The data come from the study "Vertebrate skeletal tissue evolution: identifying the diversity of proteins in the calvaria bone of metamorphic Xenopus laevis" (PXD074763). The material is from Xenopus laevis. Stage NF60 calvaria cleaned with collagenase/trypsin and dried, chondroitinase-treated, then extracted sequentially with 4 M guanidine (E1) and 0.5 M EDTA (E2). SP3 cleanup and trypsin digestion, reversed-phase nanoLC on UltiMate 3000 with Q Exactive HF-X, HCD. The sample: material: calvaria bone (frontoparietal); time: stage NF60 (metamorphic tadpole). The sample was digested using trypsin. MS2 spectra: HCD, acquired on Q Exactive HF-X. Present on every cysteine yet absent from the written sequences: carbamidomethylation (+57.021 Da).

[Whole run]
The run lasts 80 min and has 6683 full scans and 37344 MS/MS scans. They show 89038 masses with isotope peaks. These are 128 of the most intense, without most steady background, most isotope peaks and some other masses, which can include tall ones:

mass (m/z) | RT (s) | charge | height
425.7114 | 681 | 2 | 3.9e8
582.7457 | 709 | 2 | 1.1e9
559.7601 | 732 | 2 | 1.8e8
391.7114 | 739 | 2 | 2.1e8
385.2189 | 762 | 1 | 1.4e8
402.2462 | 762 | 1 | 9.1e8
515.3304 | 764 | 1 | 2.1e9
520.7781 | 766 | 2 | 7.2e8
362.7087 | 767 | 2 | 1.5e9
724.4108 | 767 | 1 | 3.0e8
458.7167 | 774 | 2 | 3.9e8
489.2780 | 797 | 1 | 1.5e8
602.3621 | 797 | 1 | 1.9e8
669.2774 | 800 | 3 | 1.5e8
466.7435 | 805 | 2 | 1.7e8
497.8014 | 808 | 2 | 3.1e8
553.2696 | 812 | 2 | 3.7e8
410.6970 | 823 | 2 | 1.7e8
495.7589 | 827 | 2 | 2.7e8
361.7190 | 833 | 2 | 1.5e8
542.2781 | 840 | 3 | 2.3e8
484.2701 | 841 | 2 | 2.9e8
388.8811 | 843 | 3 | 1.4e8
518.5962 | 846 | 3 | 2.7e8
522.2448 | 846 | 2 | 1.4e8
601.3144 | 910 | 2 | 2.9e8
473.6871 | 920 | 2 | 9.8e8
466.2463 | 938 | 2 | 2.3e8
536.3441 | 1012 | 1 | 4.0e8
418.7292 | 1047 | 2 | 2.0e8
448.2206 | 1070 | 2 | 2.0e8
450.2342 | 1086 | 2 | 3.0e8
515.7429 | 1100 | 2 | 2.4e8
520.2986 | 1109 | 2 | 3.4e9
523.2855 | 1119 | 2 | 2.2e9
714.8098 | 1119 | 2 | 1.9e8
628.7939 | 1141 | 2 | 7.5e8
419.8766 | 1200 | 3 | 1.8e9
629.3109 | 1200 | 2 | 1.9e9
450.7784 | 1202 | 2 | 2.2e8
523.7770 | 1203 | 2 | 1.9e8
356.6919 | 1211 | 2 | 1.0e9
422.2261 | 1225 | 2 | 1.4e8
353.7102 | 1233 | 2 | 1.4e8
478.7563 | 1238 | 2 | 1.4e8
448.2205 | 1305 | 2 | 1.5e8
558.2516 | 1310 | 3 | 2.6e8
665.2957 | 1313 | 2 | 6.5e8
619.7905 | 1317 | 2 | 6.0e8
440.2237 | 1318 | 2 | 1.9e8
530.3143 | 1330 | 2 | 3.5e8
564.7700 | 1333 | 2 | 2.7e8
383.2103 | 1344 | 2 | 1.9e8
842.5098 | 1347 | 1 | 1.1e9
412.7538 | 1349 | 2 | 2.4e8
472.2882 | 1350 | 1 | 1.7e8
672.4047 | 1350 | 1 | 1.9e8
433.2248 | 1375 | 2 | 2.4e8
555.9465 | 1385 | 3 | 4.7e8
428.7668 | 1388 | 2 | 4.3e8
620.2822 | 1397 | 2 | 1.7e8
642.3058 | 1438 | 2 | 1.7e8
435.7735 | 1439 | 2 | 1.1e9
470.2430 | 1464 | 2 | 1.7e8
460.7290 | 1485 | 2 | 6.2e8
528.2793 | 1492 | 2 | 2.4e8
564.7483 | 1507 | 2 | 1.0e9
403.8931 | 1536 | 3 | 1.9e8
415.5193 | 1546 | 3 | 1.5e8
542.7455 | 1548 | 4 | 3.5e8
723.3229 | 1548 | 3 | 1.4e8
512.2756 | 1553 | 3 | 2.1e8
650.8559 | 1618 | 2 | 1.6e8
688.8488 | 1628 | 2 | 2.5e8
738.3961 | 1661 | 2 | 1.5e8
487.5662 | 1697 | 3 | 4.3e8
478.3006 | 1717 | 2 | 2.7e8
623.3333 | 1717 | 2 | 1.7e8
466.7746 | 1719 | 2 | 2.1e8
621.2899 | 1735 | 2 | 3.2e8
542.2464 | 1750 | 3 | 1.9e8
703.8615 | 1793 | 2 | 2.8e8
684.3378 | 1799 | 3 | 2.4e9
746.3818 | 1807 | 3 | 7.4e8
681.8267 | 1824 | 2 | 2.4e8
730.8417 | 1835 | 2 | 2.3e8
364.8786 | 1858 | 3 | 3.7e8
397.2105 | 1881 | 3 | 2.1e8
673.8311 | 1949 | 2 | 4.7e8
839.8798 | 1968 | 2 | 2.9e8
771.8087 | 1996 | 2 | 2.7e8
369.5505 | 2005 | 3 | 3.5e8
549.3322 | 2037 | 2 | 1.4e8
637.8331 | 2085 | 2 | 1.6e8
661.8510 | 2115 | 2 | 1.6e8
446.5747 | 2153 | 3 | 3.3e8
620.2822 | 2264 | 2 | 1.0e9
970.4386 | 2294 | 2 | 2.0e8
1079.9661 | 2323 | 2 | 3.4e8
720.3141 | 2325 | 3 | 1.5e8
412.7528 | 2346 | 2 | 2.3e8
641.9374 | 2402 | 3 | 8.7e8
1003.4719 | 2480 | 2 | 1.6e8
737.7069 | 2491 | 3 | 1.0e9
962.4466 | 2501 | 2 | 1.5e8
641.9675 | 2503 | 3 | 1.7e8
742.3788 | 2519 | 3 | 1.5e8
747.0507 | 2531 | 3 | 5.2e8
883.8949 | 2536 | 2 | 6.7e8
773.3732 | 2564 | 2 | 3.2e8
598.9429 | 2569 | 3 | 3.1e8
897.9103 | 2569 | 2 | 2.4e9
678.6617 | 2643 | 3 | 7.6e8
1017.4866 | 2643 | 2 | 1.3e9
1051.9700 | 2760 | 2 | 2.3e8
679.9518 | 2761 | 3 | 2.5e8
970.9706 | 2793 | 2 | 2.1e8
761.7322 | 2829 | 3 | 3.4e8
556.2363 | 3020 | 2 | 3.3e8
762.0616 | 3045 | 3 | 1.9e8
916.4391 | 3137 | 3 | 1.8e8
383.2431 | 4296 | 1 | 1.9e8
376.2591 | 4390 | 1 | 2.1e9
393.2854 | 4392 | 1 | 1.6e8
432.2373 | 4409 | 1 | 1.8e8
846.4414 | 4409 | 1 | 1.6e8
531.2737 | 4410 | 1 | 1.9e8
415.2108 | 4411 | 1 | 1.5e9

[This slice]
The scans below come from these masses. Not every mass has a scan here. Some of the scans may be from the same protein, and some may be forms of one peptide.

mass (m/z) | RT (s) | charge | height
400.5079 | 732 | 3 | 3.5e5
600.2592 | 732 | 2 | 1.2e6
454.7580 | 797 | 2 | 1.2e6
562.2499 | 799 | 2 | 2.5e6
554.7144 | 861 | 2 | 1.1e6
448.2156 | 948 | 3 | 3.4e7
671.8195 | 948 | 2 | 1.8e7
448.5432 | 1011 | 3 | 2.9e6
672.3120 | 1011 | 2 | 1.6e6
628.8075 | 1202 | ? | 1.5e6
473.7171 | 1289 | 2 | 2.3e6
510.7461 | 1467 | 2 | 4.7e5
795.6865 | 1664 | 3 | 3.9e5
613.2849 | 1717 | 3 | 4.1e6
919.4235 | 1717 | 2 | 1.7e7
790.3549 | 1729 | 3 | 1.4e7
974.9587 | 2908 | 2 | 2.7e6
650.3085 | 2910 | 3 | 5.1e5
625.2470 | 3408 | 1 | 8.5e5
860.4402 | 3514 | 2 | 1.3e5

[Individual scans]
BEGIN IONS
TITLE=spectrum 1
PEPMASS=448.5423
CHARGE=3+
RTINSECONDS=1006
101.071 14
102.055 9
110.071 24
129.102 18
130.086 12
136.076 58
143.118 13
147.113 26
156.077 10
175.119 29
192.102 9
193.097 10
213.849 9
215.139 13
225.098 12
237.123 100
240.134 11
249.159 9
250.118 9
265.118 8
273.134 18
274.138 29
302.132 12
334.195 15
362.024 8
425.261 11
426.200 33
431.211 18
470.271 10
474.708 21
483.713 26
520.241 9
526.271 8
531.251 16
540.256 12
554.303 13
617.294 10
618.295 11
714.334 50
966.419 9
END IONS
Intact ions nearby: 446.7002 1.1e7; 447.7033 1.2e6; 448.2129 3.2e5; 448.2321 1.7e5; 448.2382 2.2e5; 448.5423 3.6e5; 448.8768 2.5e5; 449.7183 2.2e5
Fragment assignments: 175.119 is y1 | 425.261 is y3 | 554.303 is y4 | 714.334 is y5 | 426.200 is y6++ | 966.419 is y7 | 483.713 is y7++ | 540.256 is y8++ | 265.118 is b2 | 474.708 is y7-H2O++ | 531.251 is y8-H2O++ | 237.123 is a2 | 102.055 is immonium E | 110.071 is immonium H | 136.076 is immonium Y
Leading candidate: TYLN[+0.9840]HCELHR (secure)
Source protein: Follistatin-related protein 1 (xFRP, Q7ZY42)

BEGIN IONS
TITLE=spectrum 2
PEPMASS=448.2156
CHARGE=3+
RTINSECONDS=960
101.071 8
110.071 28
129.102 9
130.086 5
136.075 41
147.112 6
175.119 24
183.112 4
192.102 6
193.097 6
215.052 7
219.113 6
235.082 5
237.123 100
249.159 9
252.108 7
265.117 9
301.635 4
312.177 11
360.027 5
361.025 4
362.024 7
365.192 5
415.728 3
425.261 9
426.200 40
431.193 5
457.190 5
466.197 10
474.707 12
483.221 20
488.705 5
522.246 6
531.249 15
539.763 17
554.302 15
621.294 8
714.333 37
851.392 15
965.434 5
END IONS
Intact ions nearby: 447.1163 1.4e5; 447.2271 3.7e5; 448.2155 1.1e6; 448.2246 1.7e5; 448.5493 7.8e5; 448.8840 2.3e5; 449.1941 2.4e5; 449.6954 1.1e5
Against scan 1, this peptide measures about 0.98 Da lighter. Recurring here: that scan's b2, y1, y3, y4, y5 and y6++. Shifted by that mass, divided by the ion's charge: that scan's y7 to 965.434, y7++ to 483.221, y8++ to 539.763.
Fragment assignments: 175.119 is y1 | 312.177 is y2 | 425.261 is y3 | 554.302 is y4 | 714.333 is y5 | 851.392 is y6 | 426.200 is y6++ | 965.434 is y7 | 483.221 is y7++ | 539.763 is y8++ | 621.294 is y9++ | 265.117 is b2 | 474.707 is y7-NH3++ | 531.249 is y8-NH3++ | 237.123 is a2 | 252.108 is int(NH) | 365.192 is int(LNH) | 110.071 is immonium H | 136.075 is immonium Y
Leading candidate: TYLNHCELHR (secure)
Source protein: Follistatin-related protein 1 (xFRP, Q7ZY42)

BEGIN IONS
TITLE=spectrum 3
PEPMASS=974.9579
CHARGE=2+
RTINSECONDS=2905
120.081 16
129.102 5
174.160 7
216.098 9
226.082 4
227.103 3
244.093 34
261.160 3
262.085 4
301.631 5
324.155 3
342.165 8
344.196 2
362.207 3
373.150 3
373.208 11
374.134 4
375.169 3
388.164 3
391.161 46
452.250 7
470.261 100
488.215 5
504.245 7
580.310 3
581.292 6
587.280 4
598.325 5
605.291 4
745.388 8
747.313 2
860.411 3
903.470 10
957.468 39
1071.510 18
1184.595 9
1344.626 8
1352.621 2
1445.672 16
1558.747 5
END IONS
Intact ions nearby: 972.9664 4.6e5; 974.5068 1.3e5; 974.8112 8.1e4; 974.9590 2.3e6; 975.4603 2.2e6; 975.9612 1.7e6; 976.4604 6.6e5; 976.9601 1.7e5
Fragment assignments: 373.208 is y3 | 470.261 is y4 | 598.325 is y5 | 745.388 is y6 | 860.411 is y7 | 957.468 is y8 | 1071.510 is y9 | 1184.595 is y10 | 1344.626 is y11 | 1445.672 is y12 | 1558.747 is y13 | 244.093 is b2 | 391.161 is b3 | 504.245 is b4 | 605.291 is b5 | 129.102 is y1-H2O | 452.250 is y4-H2O | 580.310 is y5-H2O | 581.292 is y5-NH3 | 226.082 is b2-H2O | 373.150 is b3-H2O | 374.134 is b3-NH3 | 587.280 is b5-H2O | 747.313 is b6-H2O | 216.098 is a2 | 227.103 is int(PE) | 261.160 is int(FL) | 262.085 is int(TC) | 324.155 is int(PPE) | 344.196 is int(FLT-H2O) | 362.207 is int(FLT) | 375.169 is int(LTC) | 388.164 is int(CLN) | 488.215 is int(PDFQ) | 120.081 is immonium F
Leading candidate: NEFLTCLNPDFQPPEK (secure)
Source protein: a variant or close relative of Follistatin-related protein 1 (xFRP, Q7ZY42)

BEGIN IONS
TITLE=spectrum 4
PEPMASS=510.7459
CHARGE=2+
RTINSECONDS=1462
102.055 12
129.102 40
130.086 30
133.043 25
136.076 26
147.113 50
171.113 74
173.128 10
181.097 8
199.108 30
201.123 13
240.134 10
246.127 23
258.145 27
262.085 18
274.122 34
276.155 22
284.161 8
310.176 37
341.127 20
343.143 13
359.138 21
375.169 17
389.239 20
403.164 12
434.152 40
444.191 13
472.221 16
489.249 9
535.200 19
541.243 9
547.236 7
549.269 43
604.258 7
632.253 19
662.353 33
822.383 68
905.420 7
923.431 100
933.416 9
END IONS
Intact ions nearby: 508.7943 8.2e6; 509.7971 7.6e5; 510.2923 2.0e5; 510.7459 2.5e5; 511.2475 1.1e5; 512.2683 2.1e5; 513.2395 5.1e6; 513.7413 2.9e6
Fragment assignments: 147.113 is y1 | 276.155 is y2 | 389.239 is y3 | 549.269 is y4 | 662.353 is y5 | 822.383 is y6 | 923.431 is y7 | 199.108 is b2 | 359.138 is b3 | 472.221 is b4 | 632.253 is b5 | 129.102 is y1-H2O | 130.086 is y1-NH3 | 258.145 is y2-H2O | 905.420 is y7-H2O | 181.097 is b2-H2O | 341.127 is b3-H2O | 171.113 is a2 | 604.258 is a5 | 246.127 is int(CL-CO) | 262.085 is int(TC) | 274.122 is int(CL) | 375.169 is int(TCL) | 403.164 is int(CIE) | 434.152 is int(CLC) | 535.200 is int(TCLC) | 547.236 is int(CLCI) | 102.055 is immonium E | 133.043 is immonium C(cam)
Leading candidate: PTCLCIEK (secure)
Source protein: Follistatin-related protein 1 (xFRP, Q7ZY42)

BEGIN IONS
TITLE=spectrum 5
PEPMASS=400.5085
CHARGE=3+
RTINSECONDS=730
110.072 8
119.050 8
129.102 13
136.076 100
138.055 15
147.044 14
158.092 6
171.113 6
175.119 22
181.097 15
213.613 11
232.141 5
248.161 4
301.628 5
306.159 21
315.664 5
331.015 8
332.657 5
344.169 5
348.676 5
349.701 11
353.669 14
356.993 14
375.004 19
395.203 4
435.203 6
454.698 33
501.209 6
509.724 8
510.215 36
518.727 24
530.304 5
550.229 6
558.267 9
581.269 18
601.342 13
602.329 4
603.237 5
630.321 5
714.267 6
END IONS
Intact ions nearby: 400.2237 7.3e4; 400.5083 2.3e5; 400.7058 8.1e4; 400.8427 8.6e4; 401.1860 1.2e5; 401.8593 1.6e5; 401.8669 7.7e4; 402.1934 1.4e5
Fragment assignments: 175.119 is y1 | 306.159 is y2 | 435.203 is y3 | 550.229 is y4 | 353.669 is y5++ | 454.698 is y7++ | 518.727 is y8++ | 158.092 is y1-NH3 | 509.724 is y8-H2O++ | 510.215 is y8-NH3++ | 136.076 is immonium Y
Leading candidate: YQSDRDEMR (secure)
Source protein: Follistatin-related protein 1 (xFRP, Q7ZY42)

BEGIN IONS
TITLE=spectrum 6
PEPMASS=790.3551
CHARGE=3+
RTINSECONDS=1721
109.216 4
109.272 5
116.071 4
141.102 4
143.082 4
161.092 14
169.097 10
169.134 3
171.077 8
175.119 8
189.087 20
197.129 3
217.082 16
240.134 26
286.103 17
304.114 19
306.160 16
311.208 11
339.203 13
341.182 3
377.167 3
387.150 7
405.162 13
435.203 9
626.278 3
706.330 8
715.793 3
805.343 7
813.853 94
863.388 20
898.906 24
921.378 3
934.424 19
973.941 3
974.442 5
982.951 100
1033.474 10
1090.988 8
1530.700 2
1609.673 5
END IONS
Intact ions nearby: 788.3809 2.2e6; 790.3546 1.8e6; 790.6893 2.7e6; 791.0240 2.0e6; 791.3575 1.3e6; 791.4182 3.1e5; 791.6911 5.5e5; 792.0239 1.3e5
Against scan 5, this peptide measures about 1169.54 Da heavier. Recurring here: that scan's y1, y2 and y3.
Fragment assignments: 175.119 is y1 | 306.160 is y2 | 435.203 is y3 | 706.330 is y5 | 715.793 is y11++ | 813.853 is y13++ | 863.388 is y14++ | 898.906 is y15++ | 934.424 is y16++ | 982.951 is y17++ | 1033.474 is y18++ | 1090.988 is y19++ | 189.087 is b2 | 304.114 is b3 | 405.162 is b4 | 1609.673 is y13-NH3 | 805.343 is y13-NH3++ | 973.941 is y17-H2O++ | 974.442 is y17-NH3++ | 171.077 is b2-H2O | 286.103 is b3-H2O | 387.150 is b4-H2O | 626.278 is b7-H2O | 1530.700 is b15-H2O | 161.092 is a2 | 377.167 is a4 | 141.102 is int(PA-CO) | 143.082 is int(AA) | 169.097 is int(PA) | 169.134 is int(VP-CO) | 197.129 is int(VP) | 217.082 is int(DT) | 240.134 is int(PAA) | 339.203 is int(PAAV) | 341.182 is int(TPAA)
Leading candidate: TSDTPAAVPVACYQSDRDEMR (secure)
Source protein: Follistatin-related protein 1 (xFRP, Q7ZY42)

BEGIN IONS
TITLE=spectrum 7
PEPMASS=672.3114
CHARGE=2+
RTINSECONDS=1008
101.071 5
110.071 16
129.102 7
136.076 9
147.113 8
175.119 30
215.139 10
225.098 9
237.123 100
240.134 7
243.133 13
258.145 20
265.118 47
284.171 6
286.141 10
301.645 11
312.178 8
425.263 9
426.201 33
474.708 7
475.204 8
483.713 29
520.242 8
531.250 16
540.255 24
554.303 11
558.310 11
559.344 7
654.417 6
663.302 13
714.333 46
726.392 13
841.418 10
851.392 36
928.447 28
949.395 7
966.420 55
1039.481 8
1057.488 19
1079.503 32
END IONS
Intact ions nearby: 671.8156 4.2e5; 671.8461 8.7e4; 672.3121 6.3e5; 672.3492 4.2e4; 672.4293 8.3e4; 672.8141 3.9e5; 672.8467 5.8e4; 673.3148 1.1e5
Same neutral mass as scan 1, at another charge and at about the same time. Recurring here: scan 1's y1, y3, y4, y5, y6++, y7, y7++ and y8++.
Fragment assignments: 175.119 is y1 | 312.178 is y2 | 425.263 is y3 | 554.303 is y4 | 714.333 is y5 | 851.392 is y6 | 426.201 is y6++ | 966.420 is y7 | 483.713 is y7++ | 1079.503 is y8 | 540.255 is y8++ | 265.118 is b2 | 949.395 is y7-NH3 | 474.708 is y7-H2O++ | 475.204 is y7-NH3++ | 531.250 is y8-H2O++ | 237.123 is a2 | 663.302 is precursor-H2O++ | 215.139 is int(EL-CO) | 243.133 is int(EL) | 110.071 is immonium H | 136.076 is immonium Y
Leading candidate: TYLN[+0.9840]HCELHR (secure)
Source protein: Follistatin-related protein 1 (xFRP, Q7ZY42)

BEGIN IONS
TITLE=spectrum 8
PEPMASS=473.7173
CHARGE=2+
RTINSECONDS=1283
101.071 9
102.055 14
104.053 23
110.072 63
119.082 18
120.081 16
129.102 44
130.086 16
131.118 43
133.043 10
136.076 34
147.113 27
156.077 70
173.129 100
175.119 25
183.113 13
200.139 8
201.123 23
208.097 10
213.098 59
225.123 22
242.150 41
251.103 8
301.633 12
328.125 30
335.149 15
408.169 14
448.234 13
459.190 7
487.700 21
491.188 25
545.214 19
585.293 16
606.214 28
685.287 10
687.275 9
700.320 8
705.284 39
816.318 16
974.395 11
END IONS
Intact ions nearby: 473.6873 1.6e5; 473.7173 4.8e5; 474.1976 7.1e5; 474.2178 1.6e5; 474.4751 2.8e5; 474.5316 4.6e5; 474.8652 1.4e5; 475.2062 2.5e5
Fragment assignments: 156.077 is y1 | 213.098 is y2 | 328.125 is y3 | 491.188 is y4 | 606.214 is y5 | 705.284 is y6 | 242.150 is b2 | 687.275 is y6-H2O | 816.318 is y7-NH3 | 408.169 is y7-H2O++ | 225.123 is b2-NH3 | 101.071 is immonium Q | 110.072 is immonium H | 136.076 is immonium Y
Leading candidate: IQVDYDGH (secure)
Source protein: Follistatin-related protein 1 (xFRP, Q7ZY42)

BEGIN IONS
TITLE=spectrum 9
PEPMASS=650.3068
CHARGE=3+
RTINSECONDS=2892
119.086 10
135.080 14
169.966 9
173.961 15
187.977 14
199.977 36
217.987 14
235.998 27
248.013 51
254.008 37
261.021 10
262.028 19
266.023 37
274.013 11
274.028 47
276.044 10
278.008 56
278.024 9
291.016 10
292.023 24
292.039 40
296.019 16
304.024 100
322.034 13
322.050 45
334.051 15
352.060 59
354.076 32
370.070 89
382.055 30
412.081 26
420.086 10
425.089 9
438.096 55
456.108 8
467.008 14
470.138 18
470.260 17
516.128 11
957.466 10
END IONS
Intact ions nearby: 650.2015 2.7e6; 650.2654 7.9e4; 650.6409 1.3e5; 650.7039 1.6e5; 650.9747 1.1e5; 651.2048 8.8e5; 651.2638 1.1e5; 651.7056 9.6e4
Fragment assignments: 470.260 is y4 | 957.466 is y8
Leading candidate: NEFLTCLNPDFQPPEK (uncertain)
Source protein: a variant or close relative of Follistatin-related protein 1 (xFRP, Q7ZY42), if the peptide is right

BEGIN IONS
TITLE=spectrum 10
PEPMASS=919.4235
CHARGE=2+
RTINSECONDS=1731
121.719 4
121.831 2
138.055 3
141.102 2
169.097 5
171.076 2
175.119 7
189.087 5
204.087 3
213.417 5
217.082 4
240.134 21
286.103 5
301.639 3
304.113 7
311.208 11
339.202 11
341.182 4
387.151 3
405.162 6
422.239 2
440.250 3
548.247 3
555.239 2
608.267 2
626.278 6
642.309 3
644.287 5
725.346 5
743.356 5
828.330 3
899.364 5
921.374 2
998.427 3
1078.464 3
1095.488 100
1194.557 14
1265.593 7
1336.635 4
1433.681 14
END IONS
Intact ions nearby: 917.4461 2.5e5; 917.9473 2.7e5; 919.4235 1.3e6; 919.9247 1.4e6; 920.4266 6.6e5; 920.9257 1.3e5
Compared with scan 6, this peptide measures about 531.21 Da lighter. Shared peaks include that scan's b2, b3, b4 and y1. Shifted by that mass, divided by the ion's charge: that scan's y13++ to 548.247 (y9++ here).
Fragment assignments: 175.119 is y1 | 828.330 is y6 | 899.364 is y7 | 998.427 is y8 | 1095.488 is y9 | 548.247 is y9++ | 1194.557 is y10 | 1265.593 is y11 | 1336.635 is y12 | 1433.681 is y13 | 189.087 is b2 | 304.113 is b3 | 405.162 is b4 | 644.287 is b7 | 743.356 is b8 | 1078.464 is y9-NH3 | 171.076 is b2-H2O | 286.103 is b3-H2O | 387.151 is b4-H2O | 555.239 is b6-H2O | 626.278 is b7-H2O | 725.346 is b8-H2O | 141.102 is int(PA-CO) | 169.097 is int(PA) | 217.082 is int(DT) | 240.134 is int(PAA) | 339.202 is int(PAAV) | 341.182 is int(TPAA)
Leading candidate: TSDTPAAVPVACYQSDR (secure)
Source protein: Follistatin-related protein 1 (xFRP, Q7ZY42)

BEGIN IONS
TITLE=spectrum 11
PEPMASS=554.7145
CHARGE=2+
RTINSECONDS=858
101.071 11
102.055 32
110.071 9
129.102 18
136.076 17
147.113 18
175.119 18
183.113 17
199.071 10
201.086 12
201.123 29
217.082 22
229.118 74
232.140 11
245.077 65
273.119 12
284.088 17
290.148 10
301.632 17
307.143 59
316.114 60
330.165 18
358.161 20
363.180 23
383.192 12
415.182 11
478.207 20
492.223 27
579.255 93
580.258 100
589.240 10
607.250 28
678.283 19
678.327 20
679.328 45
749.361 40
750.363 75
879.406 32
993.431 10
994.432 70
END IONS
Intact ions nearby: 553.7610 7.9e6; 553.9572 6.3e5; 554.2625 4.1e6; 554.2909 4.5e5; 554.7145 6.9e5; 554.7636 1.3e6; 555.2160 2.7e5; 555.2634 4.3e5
Fragment assignments: 175.119 is y1 | 232.140 is y2 | 363.180 is y3 | 478.207 is y4 | 607.250 is y5 | 678.283 is y6 | 589.240 is y5-H2O | 284.088 is b3-H2O | 102.055 is a1
Leading candidate: EGDEAEDMGR (probable)
Source protein: a variant or close relative of Follistatin-related protein 1 (xFRP, Q7ZY42)
Probably mixed in: LNEAVSGQCK/2 at m/z 553.27, with 147.113 is y1 | 307.143 is y2 | 492.223 is y4 | 579.255 is y5 | 678.327 is y6 | 749.361 is y7

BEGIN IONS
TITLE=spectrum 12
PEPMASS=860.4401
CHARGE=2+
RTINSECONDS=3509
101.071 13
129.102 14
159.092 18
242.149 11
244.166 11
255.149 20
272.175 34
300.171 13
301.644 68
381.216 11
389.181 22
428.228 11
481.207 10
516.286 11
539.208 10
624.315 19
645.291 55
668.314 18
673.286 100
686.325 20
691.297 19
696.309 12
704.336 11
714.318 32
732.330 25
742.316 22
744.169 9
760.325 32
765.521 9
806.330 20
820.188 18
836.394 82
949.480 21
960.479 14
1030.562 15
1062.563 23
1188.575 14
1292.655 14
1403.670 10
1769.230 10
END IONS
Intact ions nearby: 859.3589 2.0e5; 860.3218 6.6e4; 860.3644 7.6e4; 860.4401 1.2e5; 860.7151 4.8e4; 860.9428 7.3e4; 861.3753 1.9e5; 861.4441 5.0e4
Fragment assignments: 381.216 is y3 | 624.315 is y5 | 836.394 is y7 | 949.480 is y8 | 1062.563 is y9 | 1292.655 is y11 | 300.171 is b2 | 428.228 is b3 | 129.102 is y1-H2O | 272.175 is a2 | 101.071 is immonium Q | 159.092 is immonium W
Leading candidate: WLQTEIIPDGWFSK (secure)
Source protein: Follistatin-related protein 1 (xFRP, Q7ZY42)

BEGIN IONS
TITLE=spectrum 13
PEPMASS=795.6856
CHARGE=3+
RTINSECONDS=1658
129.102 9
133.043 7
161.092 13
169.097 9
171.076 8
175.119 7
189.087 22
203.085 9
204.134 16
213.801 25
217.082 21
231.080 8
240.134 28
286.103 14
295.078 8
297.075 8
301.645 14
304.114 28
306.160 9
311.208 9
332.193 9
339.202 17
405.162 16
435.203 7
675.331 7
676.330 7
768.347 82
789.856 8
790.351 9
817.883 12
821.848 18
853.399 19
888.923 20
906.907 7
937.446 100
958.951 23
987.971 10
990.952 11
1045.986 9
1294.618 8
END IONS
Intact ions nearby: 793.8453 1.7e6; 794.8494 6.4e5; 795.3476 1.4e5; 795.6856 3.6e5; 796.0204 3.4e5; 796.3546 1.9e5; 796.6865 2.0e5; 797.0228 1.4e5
Fragment assignments: 175.119 is y1 | 306.160 is y2 | 435.203 is y3 | 821.848 is y13++ | 906.907 is y15++ | 990.952 is y17++ | 189.087 is b2 | 304.114 is b3 | 405.162 is b4 | 171.076 is b2-H2O | 286.103 is b3-H2O | 161.092 is a2 | 240.134 is int(PAA) | 339.202 is int(PAAV) | 133.043 is immonium C(cam)
Leading candidate: TSDTPAAVP[+15.9949]VACYQSDRDEMR (outside chance)
Source protein: Follistatin-related protein 1 (xFRP, Q7ZY42), if the peptide is right

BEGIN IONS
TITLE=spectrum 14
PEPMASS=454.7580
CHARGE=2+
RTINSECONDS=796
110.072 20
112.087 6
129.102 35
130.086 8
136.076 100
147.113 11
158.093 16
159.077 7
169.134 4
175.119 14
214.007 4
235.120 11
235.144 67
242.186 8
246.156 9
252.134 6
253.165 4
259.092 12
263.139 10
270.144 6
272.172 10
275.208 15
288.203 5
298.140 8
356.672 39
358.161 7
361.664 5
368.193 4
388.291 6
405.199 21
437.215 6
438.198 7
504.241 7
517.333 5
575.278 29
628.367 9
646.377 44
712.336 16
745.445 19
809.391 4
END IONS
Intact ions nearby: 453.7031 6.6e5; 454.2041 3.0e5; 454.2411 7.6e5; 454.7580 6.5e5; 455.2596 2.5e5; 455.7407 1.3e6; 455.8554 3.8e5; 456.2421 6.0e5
Fragment assignments: 147.113 is y1 | 275.208 is y2 | 388.291 is y3 | 517.333 is y4 | 646.377 is y5 | 745.445 is y6 | 263.139 is b2 | 129.102 is y1-H2O | 130.086 is y1-NH3 | 628.367 is y5-H2O | 235.144 is a2 | 242.186 is int(IK) | 259.092 is int(EE) | 358.161 is int(VEE) | 136.076 is immonium Y
Leading candidate: YVEEIKK (secure)
Source protein: a variant or close relative of Follistatin-related protein 1 (xFRP, Q7ZY42)

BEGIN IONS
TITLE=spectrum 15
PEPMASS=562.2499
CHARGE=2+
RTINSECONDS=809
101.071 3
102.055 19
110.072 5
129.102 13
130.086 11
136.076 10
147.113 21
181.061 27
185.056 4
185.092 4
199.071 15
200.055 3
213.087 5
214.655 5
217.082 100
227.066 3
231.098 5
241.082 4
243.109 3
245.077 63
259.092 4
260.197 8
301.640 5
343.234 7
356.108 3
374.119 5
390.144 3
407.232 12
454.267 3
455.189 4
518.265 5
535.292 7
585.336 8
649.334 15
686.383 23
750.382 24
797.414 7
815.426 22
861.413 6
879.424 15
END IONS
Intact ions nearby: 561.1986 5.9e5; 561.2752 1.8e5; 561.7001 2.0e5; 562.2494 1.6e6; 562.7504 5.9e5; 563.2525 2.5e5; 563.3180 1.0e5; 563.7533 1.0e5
Fragment assignments: 147.113 is y1 | 260.197 is y2 | 407.232 is y3 | 535.292 is y4 | 649.334 is y5 | 750.382 is y6 | 879.424 is y7 | 245.077 is b2 | 374.119 is b3 | 129.102 is y1-H2O | 130.086 is y1-NH3 | 343.234 is y3-CH4SO | 518.265 is y4-NH3 | 585.336 is y5-CH4SO | 686.383 is y6-CH4SO | 815.426 is y7-CH4SO | 861.413 is y7-H2O | 227.066 is b2-H2O | 356.108 is b3-H2O | 217.082 is a2 | 213.087 is int(ET-H2O) | 231.098 is int(ET) | 241.082 is int(EE-H2O) | 243.109 is int(NQ) | 259.092 is int(EE) | 390.144 is int(NQM[+15.9949]) | 101.071 is immonium Q | 102.055 is immonium E
Leading candidate: DEETNQM[+15.9949]LK (secure)
Source protein: Follistatin-related protein 1 (xFRP, Q7ZY42)

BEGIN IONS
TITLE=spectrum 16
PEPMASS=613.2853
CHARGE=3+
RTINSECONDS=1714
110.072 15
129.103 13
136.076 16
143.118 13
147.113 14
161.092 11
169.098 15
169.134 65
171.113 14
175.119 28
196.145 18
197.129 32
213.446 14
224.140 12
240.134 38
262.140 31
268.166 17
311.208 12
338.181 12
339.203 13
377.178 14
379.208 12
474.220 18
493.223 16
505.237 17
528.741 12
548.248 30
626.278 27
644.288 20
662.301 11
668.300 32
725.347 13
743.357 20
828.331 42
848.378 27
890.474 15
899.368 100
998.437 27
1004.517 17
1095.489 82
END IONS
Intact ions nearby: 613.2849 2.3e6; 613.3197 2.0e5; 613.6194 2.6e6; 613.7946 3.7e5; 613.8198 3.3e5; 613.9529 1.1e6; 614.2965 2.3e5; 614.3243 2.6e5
The same neutral mass as scan 10, in a different charge state and at about the same time. The peaks in common include that scan's b7, b8, y1, y6, y7, y8, y9 and y9++.
Fragment assignments: 175.119 is y1 | 377.178 is y3 | 505.237 is y4 | 668.300 is y5 | 828.331 is y6 | 899.368 is y7 | 998.437 is y8 | 1095.489 is y9 | 548.248 is y9++ | 644.288 is b7 | 743.357 is b8 | 626.278 is b7-H2O | 725.347 is b8-H2O | 161.092 is a2 | 143.118 is int(AV-CO) | 169.098 is int(PA) | 169.134 is int(VP-CO) | 171.113 is int(AV) | 197.129 is int(VP) | 240.134 is int(PAA) | 268.166 is int(AVP) | 339.203 is int(PAAV) | 136.076 is immonium Y
Leading candidate: TSDTPAAVPVACYQSDR (secure)
Source protein: Follistatin-related protein 1 (xFRP, Q7ZY42)

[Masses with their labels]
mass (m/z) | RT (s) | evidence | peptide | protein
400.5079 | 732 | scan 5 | YQSDRDEMR | xFRP
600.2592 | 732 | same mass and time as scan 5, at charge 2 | YQSDRDEMR | xFRP
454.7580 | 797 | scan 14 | YVEEIKK | a variant or close relative of xFRP
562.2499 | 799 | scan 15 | DEETNQM[+15.9949]LK | xFRP
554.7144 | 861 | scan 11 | EGDEAEDMGR | a variant or close relative of xFRP
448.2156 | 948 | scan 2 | TYLNHCELHR | xFRP
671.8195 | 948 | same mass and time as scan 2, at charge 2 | TYLNHCELHR | xFRP
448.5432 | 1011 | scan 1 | TYLN[+0.9840]HCELHR | xFRP
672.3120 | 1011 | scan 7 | TYLN[+0.9840]HCELHR | xFRP
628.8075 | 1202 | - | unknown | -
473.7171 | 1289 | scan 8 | IQVDYDGH | xFRP
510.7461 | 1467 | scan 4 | PTCLCIEK | xFRP
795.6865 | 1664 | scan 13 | TSDTPAAVP[+15.9949]VACYQSDRDEMR (only a guess) | xFRP, if the peptide is right
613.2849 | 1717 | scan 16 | TSDTPAAVPVACYQSDR | xFRP
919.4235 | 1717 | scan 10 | TSDTPAAVPVACYQSDR | xFRP
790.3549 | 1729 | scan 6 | TSDTPAAVPVACYQSDRDEMR | xFRP
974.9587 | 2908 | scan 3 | NEFLTCLNPDFQPPEK | a variant or close relative of xFRP
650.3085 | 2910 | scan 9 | NEFLTCLNPDFQPPEK (uncertain) | a variant or close relative of xFRP, if the peptide is right
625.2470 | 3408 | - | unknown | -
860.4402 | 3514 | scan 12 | WLQTEIIPDGWFSK | xFRP

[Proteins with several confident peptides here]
- Scans 1, 2, 3, 4, 5, 6, 7, 8, 10, 11, 12, 14, 15 and 16: 11 peptides of Follistatin-related protein 1 (xFRP, Q7ZY42) or of its close relatives. Scans 9 and 13 may belong here too.